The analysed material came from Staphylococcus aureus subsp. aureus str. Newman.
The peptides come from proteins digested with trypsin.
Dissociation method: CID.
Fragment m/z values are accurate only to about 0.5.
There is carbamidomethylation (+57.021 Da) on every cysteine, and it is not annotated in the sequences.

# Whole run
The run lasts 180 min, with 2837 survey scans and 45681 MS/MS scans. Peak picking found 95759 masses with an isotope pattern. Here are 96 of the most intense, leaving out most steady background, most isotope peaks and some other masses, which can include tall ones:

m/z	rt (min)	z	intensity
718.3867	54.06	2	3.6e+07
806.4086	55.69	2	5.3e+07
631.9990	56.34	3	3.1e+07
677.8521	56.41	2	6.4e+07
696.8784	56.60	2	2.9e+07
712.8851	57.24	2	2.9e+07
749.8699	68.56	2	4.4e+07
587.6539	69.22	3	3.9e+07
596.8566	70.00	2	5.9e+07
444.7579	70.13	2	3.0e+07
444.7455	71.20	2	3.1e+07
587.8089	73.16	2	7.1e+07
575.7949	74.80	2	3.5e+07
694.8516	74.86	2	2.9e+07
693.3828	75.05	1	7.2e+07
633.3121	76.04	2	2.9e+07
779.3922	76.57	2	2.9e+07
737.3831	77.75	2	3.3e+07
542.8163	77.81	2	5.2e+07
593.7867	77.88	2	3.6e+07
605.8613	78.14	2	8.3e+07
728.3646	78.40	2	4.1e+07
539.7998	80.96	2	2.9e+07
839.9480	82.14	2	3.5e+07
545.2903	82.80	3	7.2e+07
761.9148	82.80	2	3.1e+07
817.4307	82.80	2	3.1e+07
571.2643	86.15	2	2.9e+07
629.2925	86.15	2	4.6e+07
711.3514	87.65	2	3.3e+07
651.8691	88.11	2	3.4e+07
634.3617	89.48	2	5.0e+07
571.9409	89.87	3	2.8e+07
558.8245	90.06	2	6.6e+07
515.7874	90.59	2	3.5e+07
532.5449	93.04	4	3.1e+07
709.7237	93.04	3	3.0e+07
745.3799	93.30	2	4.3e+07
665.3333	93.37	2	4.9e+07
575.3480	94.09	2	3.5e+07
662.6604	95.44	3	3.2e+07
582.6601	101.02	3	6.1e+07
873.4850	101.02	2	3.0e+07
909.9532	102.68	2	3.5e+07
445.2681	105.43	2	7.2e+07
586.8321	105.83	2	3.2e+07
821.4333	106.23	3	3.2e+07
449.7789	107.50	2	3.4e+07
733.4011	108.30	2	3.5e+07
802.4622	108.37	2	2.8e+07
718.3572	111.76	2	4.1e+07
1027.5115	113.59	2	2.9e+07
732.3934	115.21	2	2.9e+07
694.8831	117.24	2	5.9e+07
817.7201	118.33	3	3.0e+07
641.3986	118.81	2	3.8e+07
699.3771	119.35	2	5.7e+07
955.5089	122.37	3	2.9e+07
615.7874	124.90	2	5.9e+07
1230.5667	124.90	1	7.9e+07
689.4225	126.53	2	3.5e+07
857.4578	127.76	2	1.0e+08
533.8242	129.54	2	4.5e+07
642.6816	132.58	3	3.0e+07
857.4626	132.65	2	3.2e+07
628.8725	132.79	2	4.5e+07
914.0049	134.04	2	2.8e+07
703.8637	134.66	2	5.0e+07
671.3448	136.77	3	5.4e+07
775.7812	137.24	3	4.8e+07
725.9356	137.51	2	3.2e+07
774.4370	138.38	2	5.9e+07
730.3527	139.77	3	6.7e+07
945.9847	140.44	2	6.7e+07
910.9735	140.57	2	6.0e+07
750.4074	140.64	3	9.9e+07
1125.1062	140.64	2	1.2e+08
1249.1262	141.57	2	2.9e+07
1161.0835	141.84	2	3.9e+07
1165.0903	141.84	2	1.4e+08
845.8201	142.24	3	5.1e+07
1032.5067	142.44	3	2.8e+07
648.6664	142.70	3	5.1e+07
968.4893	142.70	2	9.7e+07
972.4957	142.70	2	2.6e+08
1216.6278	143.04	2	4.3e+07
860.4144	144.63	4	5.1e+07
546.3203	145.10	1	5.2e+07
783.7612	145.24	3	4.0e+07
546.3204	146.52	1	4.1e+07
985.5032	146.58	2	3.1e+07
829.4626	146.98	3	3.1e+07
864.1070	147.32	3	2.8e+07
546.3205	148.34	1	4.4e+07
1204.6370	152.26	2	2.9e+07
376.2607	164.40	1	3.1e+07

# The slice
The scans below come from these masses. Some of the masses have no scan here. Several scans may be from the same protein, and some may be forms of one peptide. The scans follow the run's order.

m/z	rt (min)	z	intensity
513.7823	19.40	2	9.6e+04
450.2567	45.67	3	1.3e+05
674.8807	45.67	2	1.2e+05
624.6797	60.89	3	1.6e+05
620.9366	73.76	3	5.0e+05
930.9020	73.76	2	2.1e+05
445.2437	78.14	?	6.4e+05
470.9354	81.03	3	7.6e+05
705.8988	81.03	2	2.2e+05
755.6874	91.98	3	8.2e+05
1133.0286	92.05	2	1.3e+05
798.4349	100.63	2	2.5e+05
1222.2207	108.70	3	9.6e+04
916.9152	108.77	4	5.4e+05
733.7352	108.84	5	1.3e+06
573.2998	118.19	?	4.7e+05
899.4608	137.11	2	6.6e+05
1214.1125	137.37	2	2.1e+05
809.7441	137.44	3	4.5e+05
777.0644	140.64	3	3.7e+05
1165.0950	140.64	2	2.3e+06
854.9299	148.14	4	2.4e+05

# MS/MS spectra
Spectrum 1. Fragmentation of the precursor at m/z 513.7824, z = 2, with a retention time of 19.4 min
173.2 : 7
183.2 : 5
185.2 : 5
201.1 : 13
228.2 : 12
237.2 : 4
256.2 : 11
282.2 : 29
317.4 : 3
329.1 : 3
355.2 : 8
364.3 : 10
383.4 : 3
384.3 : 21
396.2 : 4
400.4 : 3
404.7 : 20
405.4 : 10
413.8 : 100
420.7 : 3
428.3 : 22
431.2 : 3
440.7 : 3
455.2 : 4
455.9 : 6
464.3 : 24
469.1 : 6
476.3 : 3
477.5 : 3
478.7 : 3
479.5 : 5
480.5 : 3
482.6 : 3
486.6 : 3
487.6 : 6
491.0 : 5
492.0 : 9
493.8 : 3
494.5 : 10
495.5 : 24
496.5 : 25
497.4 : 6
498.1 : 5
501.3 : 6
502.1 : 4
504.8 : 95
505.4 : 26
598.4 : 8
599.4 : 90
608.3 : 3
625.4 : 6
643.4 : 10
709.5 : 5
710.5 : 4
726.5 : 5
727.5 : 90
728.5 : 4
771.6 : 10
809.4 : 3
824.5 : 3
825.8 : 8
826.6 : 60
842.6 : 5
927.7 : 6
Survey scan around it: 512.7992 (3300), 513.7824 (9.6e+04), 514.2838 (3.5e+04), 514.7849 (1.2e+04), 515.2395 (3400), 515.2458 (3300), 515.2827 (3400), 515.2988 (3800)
Suggested sequence: VTVQSQQAR[Label:13C(6)15N(4)] - 0.99
Labelled peaks: 185.2: y1 | 256.2: y2 | 384.3: y3 | 599.4: y5 | 727.5: y6 | 364.3: y6²⁺ | 826.6: y7 | 413.8: y7²⁺ | 464.3: y8²⁺ | 201.1: b2 | 428.3: b4 | 643.4: b6 | 771.6: b7 | 842.6: b8 | 709.5: y6-H2O | 809.4: y7-NH3 | 183.2: b2-H2O | 282.2: b3-H2O | 625.4: b6-H2O | 824.5: b8-H2O | 173.2: a2 | 504.8: precursor-H2O²⁺ | 728.5: y6 13C

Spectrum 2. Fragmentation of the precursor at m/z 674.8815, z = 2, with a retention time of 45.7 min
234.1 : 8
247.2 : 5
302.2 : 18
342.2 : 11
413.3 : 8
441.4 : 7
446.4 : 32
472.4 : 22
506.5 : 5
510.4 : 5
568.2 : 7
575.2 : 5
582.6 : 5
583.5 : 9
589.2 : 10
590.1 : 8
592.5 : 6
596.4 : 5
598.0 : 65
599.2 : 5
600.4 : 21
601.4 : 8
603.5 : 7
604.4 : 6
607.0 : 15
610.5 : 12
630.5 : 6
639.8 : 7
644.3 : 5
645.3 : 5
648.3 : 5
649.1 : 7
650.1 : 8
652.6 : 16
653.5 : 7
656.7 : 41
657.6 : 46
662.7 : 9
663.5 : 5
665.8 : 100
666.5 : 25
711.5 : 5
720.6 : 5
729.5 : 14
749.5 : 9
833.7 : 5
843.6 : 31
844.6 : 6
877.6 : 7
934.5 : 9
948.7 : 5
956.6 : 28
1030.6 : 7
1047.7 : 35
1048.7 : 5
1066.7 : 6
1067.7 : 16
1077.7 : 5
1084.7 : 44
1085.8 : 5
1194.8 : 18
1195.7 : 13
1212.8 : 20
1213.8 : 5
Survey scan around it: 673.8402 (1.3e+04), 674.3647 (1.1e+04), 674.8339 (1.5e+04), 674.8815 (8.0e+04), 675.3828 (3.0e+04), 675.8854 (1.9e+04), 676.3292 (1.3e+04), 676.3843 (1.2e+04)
Suggested sequence: K[Label:13C(6)15N(2)]QQLNEQGIFK[Label:13C(6)15N(2)] - 0.99
Labelled peaks: 302.2: y2 | 472.4: y4 | 600.4: y5 | 729.5: y6 | 843.6: y7 | 956.6: y8 | 1084.7: y9 | 1212.8: y10 | 607.0: y10²⁺ | 506.5: b4 | 749.5: b6 | 877.6: b7 | 934.5: b8 | 1047.7: b9 | 1194.8: b10 | 583.5: y5-NH3 | 711.5: y6-H2O | 1066.7: y9-H2O | 1067.7: y9-NH3 | 247.2: b2-H2O | 603.5: b5-NH3 | 1030.6: b9-NH3 | 592.5: a5 | 598.0: b10²⁺ or y10-H2O²⁺ | 665.8: precursor-H2O²⁺ | 601.4: y5 13C | 844.6: y7 13C | 1048.7: b9 13C | 1085.8: y9 13C | 1213.8: y10 13C

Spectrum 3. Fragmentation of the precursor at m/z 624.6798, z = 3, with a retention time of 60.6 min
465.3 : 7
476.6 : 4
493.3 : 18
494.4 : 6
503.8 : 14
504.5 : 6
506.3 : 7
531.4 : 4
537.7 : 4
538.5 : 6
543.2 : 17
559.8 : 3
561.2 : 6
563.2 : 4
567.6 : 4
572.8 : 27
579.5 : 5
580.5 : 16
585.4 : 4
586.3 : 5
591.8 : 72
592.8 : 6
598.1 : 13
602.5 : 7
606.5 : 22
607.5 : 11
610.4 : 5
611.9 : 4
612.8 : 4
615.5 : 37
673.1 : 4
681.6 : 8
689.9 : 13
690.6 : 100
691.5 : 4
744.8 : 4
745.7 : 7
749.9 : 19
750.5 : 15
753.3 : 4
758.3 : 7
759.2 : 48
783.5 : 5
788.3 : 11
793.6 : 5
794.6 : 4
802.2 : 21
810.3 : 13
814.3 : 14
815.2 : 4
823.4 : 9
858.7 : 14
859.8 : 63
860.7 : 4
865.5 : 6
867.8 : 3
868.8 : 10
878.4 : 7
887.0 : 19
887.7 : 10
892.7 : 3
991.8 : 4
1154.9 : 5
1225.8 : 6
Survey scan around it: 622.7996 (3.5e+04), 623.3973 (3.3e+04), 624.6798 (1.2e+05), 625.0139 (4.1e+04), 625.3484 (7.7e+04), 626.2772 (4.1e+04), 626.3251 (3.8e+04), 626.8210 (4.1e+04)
Suggested sequence: VGAQHPQYVVR[Label:13C(6)15N(4)]PFIDK[Label:13C(6)15N(2)] - 0.99
Labelled peaks: 793.6: y6 | 892.7: y7 | 690.6: y11²⁺ | 759.2: y12²⁺ | 823.4: y13²⁺ | 858.7: y14²⁺ | 572.8: y14³⁺ | 887.0: y15²⁺ | 591.8: y15³⁺ | 493.3: b5 | 802.2: b14²⁺ | 859.8: b15²⁺ | 610.4: y5-NH3 | 494.4: b5 13C

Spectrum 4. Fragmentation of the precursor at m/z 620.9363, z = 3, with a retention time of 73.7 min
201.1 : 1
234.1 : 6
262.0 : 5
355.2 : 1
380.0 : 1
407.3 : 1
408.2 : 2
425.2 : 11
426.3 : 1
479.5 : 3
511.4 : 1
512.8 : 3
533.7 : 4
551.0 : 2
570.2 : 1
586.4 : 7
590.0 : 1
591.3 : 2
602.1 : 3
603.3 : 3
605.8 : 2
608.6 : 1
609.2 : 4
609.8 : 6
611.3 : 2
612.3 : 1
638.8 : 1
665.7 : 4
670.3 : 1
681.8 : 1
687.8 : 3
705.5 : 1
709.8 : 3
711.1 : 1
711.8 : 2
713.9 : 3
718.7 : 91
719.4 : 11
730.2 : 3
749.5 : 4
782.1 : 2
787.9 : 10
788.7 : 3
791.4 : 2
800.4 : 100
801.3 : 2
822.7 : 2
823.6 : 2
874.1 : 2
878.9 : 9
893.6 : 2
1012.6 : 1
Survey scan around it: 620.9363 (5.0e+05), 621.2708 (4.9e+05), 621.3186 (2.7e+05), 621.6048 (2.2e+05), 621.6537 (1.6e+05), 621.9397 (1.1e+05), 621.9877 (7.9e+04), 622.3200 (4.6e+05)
Suggested sequence: NFYPAEDYHQDYYK[Label:13C(6)15N(2)] - 0.90
Labelled peaks: 512.8: y7²⁺ | 718.7: y11²⁺ | 800.4: y12²⁺ | 262.0: b2 | 425.2: b3 | 709.8: y11-H2O²⁺ | 791.4: y12-H2O²⁺ | 408.2: b3-NH3 | 234.1: a2 | 426.3: b3 13C

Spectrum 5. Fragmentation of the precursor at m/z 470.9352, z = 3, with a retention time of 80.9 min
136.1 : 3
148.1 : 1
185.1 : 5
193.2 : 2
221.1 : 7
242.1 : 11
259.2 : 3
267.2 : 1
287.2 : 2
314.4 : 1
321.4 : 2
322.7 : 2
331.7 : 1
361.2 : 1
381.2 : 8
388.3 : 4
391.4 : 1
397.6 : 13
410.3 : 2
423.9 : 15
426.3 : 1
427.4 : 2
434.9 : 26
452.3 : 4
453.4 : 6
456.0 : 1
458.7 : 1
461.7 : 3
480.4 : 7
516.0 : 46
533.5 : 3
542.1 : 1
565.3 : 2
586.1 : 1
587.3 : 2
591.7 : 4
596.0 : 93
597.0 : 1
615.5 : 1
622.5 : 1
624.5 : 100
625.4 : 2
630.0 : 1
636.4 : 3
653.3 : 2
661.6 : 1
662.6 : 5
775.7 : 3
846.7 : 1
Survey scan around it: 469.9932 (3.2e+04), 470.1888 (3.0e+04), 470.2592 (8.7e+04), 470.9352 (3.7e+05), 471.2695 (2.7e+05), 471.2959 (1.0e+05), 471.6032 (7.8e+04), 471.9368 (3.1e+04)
Suggested sequence: YGCALAIEVLK[Label:13C(6)15N(2)]R[Label:13C(6)15N(4)] - 0.99
Labelled peaks: 185.1: y1 | 533.5: y4 | 662.6: y5 | 775.7: y6 | 388.3: y6²⁺ | 423.9: y7²⁺ | 516.0: y9²⁺ | 596.0: y10²⁺ | 397.6: y10³⁺ | 624.5: y11²⁺ | 221.1: b2 | 381.2: b3 | 452.3: b4 | 636.4: b6

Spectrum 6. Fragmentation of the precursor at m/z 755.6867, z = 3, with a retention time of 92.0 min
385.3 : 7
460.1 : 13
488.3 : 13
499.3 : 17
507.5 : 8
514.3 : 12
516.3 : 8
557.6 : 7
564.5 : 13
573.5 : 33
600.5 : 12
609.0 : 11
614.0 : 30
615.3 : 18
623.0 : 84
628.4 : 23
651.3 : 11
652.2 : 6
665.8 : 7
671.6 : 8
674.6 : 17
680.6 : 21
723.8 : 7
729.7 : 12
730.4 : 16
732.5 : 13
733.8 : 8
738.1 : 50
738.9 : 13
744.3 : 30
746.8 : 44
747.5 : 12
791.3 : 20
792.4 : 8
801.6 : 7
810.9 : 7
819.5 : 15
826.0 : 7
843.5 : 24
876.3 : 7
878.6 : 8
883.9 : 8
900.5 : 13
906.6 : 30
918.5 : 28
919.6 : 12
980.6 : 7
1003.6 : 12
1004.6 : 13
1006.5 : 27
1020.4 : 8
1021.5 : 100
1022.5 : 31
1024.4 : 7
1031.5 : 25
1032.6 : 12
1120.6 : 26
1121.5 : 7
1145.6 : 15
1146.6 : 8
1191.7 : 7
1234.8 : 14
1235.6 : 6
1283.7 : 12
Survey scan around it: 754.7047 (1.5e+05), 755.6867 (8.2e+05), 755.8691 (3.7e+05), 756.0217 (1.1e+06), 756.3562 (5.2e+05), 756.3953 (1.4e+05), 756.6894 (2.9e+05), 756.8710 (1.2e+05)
Suggested sequence: YMHSNVSVLNVDDYENSIR[Label:13C(6)15N(4)] - 0.99
Labelled peaks: 385.3: y3 | 499.3: y4 | 628.4: y5 | 906.6: y7 | 1021.5: y8 | 1120.6: y9 | 1234.8: y10 | 674.6: y11²⁺ | 723.8: y12²⁺ | 732.5: b6 | 918.5: b8 | 1031.5: b9 | 516.3: b9²⁺ | 1145.6: b10 | 573.5: b10²⁺ | 623.0: b11²⁺ | 680.6: b12²⁺ | 738.1: b13²⁺ | 883.9: b15²⁺ | 609.0: y10-H2O²⁺ | 615.3: b5-H2O | 900.5: b8-H2O | 507.5: b9-H2O²⁺ | 564.5: b10-H2O²⁺ | 614.0: b11-H2O²⁺ | 671.6: b12-H2O²⁺ | 819.5: b7 or b14²⁺ | 919.6: b8 13C | 1022.5: y8 13C | 1032.6: b9 13C | 1121.5: y9 13C | 1146.6: b10 13C | 1235.6: y10 13C

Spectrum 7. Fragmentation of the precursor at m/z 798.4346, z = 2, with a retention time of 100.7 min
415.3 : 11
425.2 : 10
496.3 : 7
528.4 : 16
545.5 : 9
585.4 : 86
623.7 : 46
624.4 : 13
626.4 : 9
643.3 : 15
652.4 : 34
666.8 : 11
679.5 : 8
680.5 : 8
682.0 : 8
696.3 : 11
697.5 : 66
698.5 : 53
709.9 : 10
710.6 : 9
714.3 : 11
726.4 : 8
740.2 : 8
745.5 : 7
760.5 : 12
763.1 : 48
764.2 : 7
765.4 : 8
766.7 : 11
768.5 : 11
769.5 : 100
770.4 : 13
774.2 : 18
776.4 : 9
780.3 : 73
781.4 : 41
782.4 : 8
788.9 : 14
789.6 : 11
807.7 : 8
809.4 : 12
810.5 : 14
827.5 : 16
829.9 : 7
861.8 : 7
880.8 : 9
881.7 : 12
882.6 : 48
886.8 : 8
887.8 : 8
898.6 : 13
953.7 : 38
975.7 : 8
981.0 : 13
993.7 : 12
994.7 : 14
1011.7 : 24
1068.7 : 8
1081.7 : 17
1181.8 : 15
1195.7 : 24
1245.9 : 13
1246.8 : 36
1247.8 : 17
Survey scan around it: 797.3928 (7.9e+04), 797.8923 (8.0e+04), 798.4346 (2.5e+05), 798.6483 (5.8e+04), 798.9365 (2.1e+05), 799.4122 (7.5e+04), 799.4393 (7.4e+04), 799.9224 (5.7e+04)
Suggested sequence: VTSLNQAIALGIDDR[Label:13C(6)15N(4)] - 0.99
Labelled peaks: 415.3: y3 | 528.4: y4 | 585.4: y5 | 769.5: y7 | 882.6: y8 | 953.7: y9 | 1081.7: y10 | 1195.7: y11 | 827.5: b8 | 898.6: b9 | 1011.7: b10 | 1068.7: b11 | 1181.8: b12 | 626.4: b6-NH3 | 810.5: b8-NH3 | 881.7: b9-NH3 | 993.7: b10-H2O | 994.7: b10-NH3 | 770.4: y7 13C

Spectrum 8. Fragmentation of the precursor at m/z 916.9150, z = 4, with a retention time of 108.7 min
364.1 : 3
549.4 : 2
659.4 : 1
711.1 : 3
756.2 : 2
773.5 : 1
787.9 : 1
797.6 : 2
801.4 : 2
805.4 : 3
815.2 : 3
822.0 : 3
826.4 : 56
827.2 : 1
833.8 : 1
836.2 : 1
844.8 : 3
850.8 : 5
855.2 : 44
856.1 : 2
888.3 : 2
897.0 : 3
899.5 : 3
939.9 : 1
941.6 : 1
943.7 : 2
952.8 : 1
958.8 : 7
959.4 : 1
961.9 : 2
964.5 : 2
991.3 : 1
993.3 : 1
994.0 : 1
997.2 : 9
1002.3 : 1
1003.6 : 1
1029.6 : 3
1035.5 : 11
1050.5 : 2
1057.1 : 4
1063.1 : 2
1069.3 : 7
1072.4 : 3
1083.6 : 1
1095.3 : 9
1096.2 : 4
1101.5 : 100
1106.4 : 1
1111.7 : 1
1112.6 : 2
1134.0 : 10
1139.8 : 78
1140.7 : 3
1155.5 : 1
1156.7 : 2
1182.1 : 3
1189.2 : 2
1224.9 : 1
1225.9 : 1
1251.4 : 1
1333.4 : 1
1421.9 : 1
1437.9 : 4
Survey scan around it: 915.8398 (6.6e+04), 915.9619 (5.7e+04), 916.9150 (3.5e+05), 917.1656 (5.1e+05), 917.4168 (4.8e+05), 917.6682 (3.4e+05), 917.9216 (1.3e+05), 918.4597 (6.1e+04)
Suggested sequence: TFDPTDDQGQFFDR[Label:13C(6)15N(4)]GESYQPVIFYHDEHQK[Label:13C(6)15N(2)] - 0.99
Labelled peaks: 549.4: y4 | 801.4: y6 | 711.1: y11²⁺ | 805.4: y19³⁺ | 897.0: y21³⁺ | 958.8: y23³⁺ | 997.2: y24³⁺ | 1035.5: y25³⁺ | 1101.5: y27³⁺ | 1139.8: y28³⁺ | 364.1: b3 | 1095.3: y27-H2O³⁺

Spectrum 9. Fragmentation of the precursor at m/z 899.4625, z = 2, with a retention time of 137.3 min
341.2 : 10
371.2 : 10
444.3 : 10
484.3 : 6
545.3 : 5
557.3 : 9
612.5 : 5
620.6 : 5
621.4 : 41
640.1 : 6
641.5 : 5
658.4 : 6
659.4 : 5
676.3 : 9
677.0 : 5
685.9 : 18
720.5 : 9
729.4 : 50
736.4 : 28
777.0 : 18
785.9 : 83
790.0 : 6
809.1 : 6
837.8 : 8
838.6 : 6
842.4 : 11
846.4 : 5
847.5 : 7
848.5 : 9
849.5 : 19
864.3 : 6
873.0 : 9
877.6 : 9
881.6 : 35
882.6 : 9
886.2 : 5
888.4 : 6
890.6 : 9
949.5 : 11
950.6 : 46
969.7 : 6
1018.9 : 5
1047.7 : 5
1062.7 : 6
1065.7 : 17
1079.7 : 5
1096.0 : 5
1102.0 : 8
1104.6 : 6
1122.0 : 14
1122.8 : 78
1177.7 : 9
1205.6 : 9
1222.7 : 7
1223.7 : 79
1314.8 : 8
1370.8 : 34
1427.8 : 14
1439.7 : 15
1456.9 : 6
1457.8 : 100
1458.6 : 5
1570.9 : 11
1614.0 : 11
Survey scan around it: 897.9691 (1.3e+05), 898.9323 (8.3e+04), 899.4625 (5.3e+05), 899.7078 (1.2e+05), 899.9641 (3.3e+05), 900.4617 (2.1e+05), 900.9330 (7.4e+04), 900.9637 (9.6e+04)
Suggested sequence: NLISFTGDTLDHLWR[Label:13C(6)15N(4)] - 0.99
Labelled peaks: 371.2: y2 | 484.3: y3 | 621.4: y4 | 736.4: y5 | 849.5: y6 | 950.6: y7 | 1065.7: y8 | 1122.8: y9 | 1223.7: y10 | 612.5: y10²⁺ | 1370.8: y11 | 685.9: y11²⁺ | 1457.8: y12 | 729.4: y12²⁺ | 1570.9: y13 | 785.9: y13²⁺ | 842.4: y14²⁺ | 341.2: b3 | 848.5: b8 | 949.5: b9 | 1062.7: b10 | 1177.7: b11 | 1314.8: b12 | 1427.8: b13 | 1614.0: b14 | 1047.7: y8-H2O | 1104.6: y9-H2O | 1205.6: y10-H2O | 1439.7: y12-H2O | 720.5: y12-H2O²⁺ | 777.0: y13-H2O²⁺ | 557.3: b5-H2O | 658.4: b6-H2O | 890.6: precursor-H2O²⁺

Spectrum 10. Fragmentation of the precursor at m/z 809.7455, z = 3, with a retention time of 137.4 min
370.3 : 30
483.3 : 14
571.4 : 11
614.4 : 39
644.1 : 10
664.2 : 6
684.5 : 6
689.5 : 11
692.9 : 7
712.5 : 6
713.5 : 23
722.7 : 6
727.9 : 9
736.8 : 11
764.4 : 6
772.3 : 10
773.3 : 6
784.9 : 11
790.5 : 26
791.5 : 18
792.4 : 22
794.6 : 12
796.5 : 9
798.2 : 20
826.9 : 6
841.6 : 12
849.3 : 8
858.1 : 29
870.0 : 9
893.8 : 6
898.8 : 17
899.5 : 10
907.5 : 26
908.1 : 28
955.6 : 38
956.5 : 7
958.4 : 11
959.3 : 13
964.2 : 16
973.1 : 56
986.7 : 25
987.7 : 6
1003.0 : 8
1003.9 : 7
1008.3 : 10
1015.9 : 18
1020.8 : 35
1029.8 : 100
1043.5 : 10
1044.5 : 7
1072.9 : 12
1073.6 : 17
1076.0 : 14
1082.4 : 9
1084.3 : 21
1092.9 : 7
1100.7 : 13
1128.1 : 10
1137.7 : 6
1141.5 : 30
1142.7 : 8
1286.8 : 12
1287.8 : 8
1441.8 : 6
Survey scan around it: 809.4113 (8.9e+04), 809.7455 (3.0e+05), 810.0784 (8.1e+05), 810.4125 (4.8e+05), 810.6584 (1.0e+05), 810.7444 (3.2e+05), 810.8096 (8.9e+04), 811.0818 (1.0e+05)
Suggested sequence: HGFISFTPVGGWWNQVMLSQK[Label:13C(6)15N(2)] - 0.99
Labelled peaks: 370.3: y3 | 483.3: y4 | 614.4: y5 | 713.5: y6 | 841.6: y7 | 955.6: y8 | 571.4: y9²⁺ | 692.9: y11²⁺ | 1441.8: y12 | 870.0: y15²⁺ | 689.5: b6 | 790.5: b7 | 986.7: b9 | 1100.7: b11 | 1286.8: b12 | 644.1: b12²⁺ | 736.8: b13²⁺ | 858.1: b15²⁺ | 907.5: b16²⁺ | 973.1: b17²⁺ | 1029.8: b18²⁺ | 1072.9: b19²⁺ | 712.5: y12-H2O²⁺ | 727.9: b13-H2O²⁺ | 964.2: b17-H2O²⁺ | 1020.8: b18-H2O²⁺ | 1128.1: b20-H2O²⁺ | 1043.5: b10 or y18²⁺ | 956.5: y8 13C | 987.7: b9 13C | 1287.8: b12 13C

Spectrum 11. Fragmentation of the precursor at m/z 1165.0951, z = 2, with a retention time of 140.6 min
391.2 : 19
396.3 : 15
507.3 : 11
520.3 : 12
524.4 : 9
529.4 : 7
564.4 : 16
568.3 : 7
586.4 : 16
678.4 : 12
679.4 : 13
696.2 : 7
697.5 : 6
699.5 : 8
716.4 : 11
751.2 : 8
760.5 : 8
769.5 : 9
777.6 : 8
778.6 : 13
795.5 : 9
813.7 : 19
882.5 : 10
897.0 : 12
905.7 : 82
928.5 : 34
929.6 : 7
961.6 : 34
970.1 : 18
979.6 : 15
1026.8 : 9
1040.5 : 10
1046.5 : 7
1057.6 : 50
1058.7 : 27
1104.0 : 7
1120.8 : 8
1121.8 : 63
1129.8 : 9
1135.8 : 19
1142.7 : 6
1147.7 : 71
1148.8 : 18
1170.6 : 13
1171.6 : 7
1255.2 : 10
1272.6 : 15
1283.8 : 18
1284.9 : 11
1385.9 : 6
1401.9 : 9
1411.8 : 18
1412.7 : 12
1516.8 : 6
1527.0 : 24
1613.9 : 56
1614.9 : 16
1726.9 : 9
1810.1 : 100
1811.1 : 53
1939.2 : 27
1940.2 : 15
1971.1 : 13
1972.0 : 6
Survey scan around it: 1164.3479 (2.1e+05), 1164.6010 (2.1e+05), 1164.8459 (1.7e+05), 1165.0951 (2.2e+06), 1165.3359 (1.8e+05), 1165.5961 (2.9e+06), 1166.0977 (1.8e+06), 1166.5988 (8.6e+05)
Suggested sequence: NYIEPVSDQIIEDNLGGIFGK[Label:13C(6)15N(2)] - 0.99
Labelled peaks: 529.4: y5 | 586.4: y6 | 813.7: y8 | 928.5: y9 | 1057.6: y10 | 1170.6: y11 | 1283.8: y12 | 1411.8: y13 | 1527.0: y14 | 1613.9: y15 | 1810.1: y17 | 905.7: y17²⁺ | 1939.2: y18 | 970.1: y18²⁺ | 1026.8: y19²⁺ | 391.2: b3 | 520.3: b4 | 716.4: b6 | 1046.5: b9 | 1272.6: b11 | 1401.9: b12 | 1516.8: b13 | 1971.1: b18 | 568.3: y6-H2O | 795.5: y8-H2O | 697.5: y13-H2O²⁺ | 1142.7: b10-NH3 | 1726.9: b15-NH3 | 699.5: y7 or b6-NH3 | 929.6: y9 13C | 1058.7: y10 13C | 1171.6: y11 13C | 1284.9: y12 13C | 1412.7: y13 13C | 1614.9: y15 13C | 1811.1: y17 13C | 1940.2: y18 13C | 1972.0: b18 13C

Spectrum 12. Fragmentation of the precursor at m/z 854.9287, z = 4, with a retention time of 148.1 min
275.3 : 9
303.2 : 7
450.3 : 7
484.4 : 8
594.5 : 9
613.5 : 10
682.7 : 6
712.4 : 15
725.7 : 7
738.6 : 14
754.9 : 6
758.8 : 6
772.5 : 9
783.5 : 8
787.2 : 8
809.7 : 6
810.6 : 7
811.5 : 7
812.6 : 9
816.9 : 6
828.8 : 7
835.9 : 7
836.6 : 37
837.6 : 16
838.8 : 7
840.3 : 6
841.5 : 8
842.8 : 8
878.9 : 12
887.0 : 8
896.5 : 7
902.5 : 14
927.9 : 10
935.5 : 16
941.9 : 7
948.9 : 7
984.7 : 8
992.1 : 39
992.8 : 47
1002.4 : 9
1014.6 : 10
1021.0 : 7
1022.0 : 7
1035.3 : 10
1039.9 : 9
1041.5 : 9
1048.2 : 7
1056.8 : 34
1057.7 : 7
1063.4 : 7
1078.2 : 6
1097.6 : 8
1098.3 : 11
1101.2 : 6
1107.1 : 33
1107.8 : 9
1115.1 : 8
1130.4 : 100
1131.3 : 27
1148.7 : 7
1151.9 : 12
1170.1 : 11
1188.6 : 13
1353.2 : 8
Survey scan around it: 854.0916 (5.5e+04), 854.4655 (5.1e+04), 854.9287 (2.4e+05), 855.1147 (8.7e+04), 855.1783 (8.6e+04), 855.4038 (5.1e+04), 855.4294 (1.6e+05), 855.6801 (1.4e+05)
Suggested sequence: EALETYK[Label:13C(6)15N(2)]DDIIFSIGHTVATYEEAVEAVER[Label:13C(6)15N(4)] - 0.90
Labelled peaks: 484.4: y4 | 613.5: y5 | 712.4: y6 | 783.5: y7 | 1041.5: y9 | 1021.0: b18²⁺ | 1056.8: b19²⁺ | 1107.1: b20²⁺ | 1188.6: b21²⁺ | 878.9: b23³⁺ | 1353.2: b24²⁺ | 902.5: b24³⁺ | 935.5: b25³⁺ | 1002.4: b27³⁺ | 1098.3: b20-H2O²⁺ | 1035.3: y27³⁺ or b28³⁺

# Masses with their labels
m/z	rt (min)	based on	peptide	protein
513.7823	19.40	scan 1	VTVQSQQAR[Label:13C(6)15N(4)]	nagA
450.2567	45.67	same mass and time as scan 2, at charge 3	K[Label:13C(6)15N(2)]QQLNEQGIFK[Label:13C(6)15N(2)]	msrA2
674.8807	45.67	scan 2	K[Label:13C(6)15N(2)]QQLNEQGIFK[Label:13C(6)15N(2)]	msrA2
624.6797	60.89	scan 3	VGAQHPQYVVR[Label:13C(6)15N(4)]PFIDK[Label:13C(6)15N(2)]	nagA
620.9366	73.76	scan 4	NFYPAEDYHQDYYK[Label:13C(6)15N(2)]	msrA2
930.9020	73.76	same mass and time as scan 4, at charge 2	NFYPAEDYHQDYYK[Label:13C(6)15N(2)]	msrA2
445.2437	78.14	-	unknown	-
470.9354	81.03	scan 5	YGCALAIEVLK[Label:13C(6)15N(2)]R[Label:13C(6)15N(4)]	Glutamyl-aminopeptidase (A0A0H3KEZ7)
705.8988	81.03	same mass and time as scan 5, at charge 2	YGCALAIEVLK[Label:13C(6)15N(2)]R[Label:13C(6)15N(4)]	Glutamyl-aminopeptidase (A0A0H3KEZ7)
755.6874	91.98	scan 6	YMHSNVSVLNVDDYENSIR[Label:13C(6)15N(4)]	Glutamyl-aminopeptidase (A0A0H3KEZ7)
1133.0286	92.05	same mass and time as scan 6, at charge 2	YMHSNVSVLNVDDYENSIR[Label:13C(6)15N(4)]	Glutamyl-aminopeptidase (A0A0H3KEZ7)
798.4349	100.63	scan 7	VTSLNQAIALGIDDR[Label:13C(6)15N(4)]	nagA
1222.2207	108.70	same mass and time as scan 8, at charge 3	TFDPTDDQGQFFDR[Label:13C(6)15N(4)]GESYQPVIFYHDEHQK[Label:13C(6)15N(2)]	msrA2
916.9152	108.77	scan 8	TFDPTDDQGQFFDR[Label:13C(6)15N(4)]GESYQPVIFYHDEHQK[Label:13C(6)15N(2)]	msrA2
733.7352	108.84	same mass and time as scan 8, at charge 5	TFDPTDDQGQFFDR[Label:13C(6)15N(4)]GESYQPVIFYHDEHQK[Label:13C(6)15N(2)]	msrA2
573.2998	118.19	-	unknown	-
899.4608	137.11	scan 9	NLISFTGDTLDHLWR[Label:13C(6)15N(4)]	nagA
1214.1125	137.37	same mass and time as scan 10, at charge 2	HGFISFTPVGGWWNQVMLSQK[Label:13C(6)15N(2)]	Glutamyl-aminopeptidase (A0A0H3KEZ7)
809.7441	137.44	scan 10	HGFISFTPVGGWWNQVMLSQK[Label:13C(6)15N(2)]	Glutamyl-aminopeptidase (A0A0H3KEZ7)
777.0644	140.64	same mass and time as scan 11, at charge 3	NYIEPVSDQIIEDNLGGIFGK[Label:13C(6)15N(2)]	Glutamyl-aminopeptidase (A0A0H3KEZ7)
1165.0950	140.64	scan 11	NYIEPVSDQIIEDNLGGIFGK[Label:13C(6)15N(2)]	Glutamyl-aminopeptidase (A0A0H3KEZ7)
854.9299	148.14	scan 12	EALETYK[Label:13C(6)15N(2)]DDIIFSIGHTVATYEEAVEAVER[Label:13C(6)15N(4)]	nagA

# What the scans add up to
- Scans 1, 3, 7, 9 and 12: 5 peptides of N-acetylglucosamine-6-phosphate deacetylase (nagA, A0A0H3K7G5). These scans cover residues 149-164, 190-219, 303-311 and 330-359 of its 393 residues.
- Scans 2, 4 and 8: 3 peptides of Peptide methionine sulfoxide reductase MsrA 2 (msrA2, P65445). These scans cover residues 78-107, 114-124 and 136-149 of its 177 residues.
- Scans 5, 6, 10 and 11: 4 peptides of Glutamyl-aminopeptidase (NWMN_2354, A0A0H3KEZ7). These scans cover residues 30-50, 79-99, 183-194 and 321-339 of its 358 residues.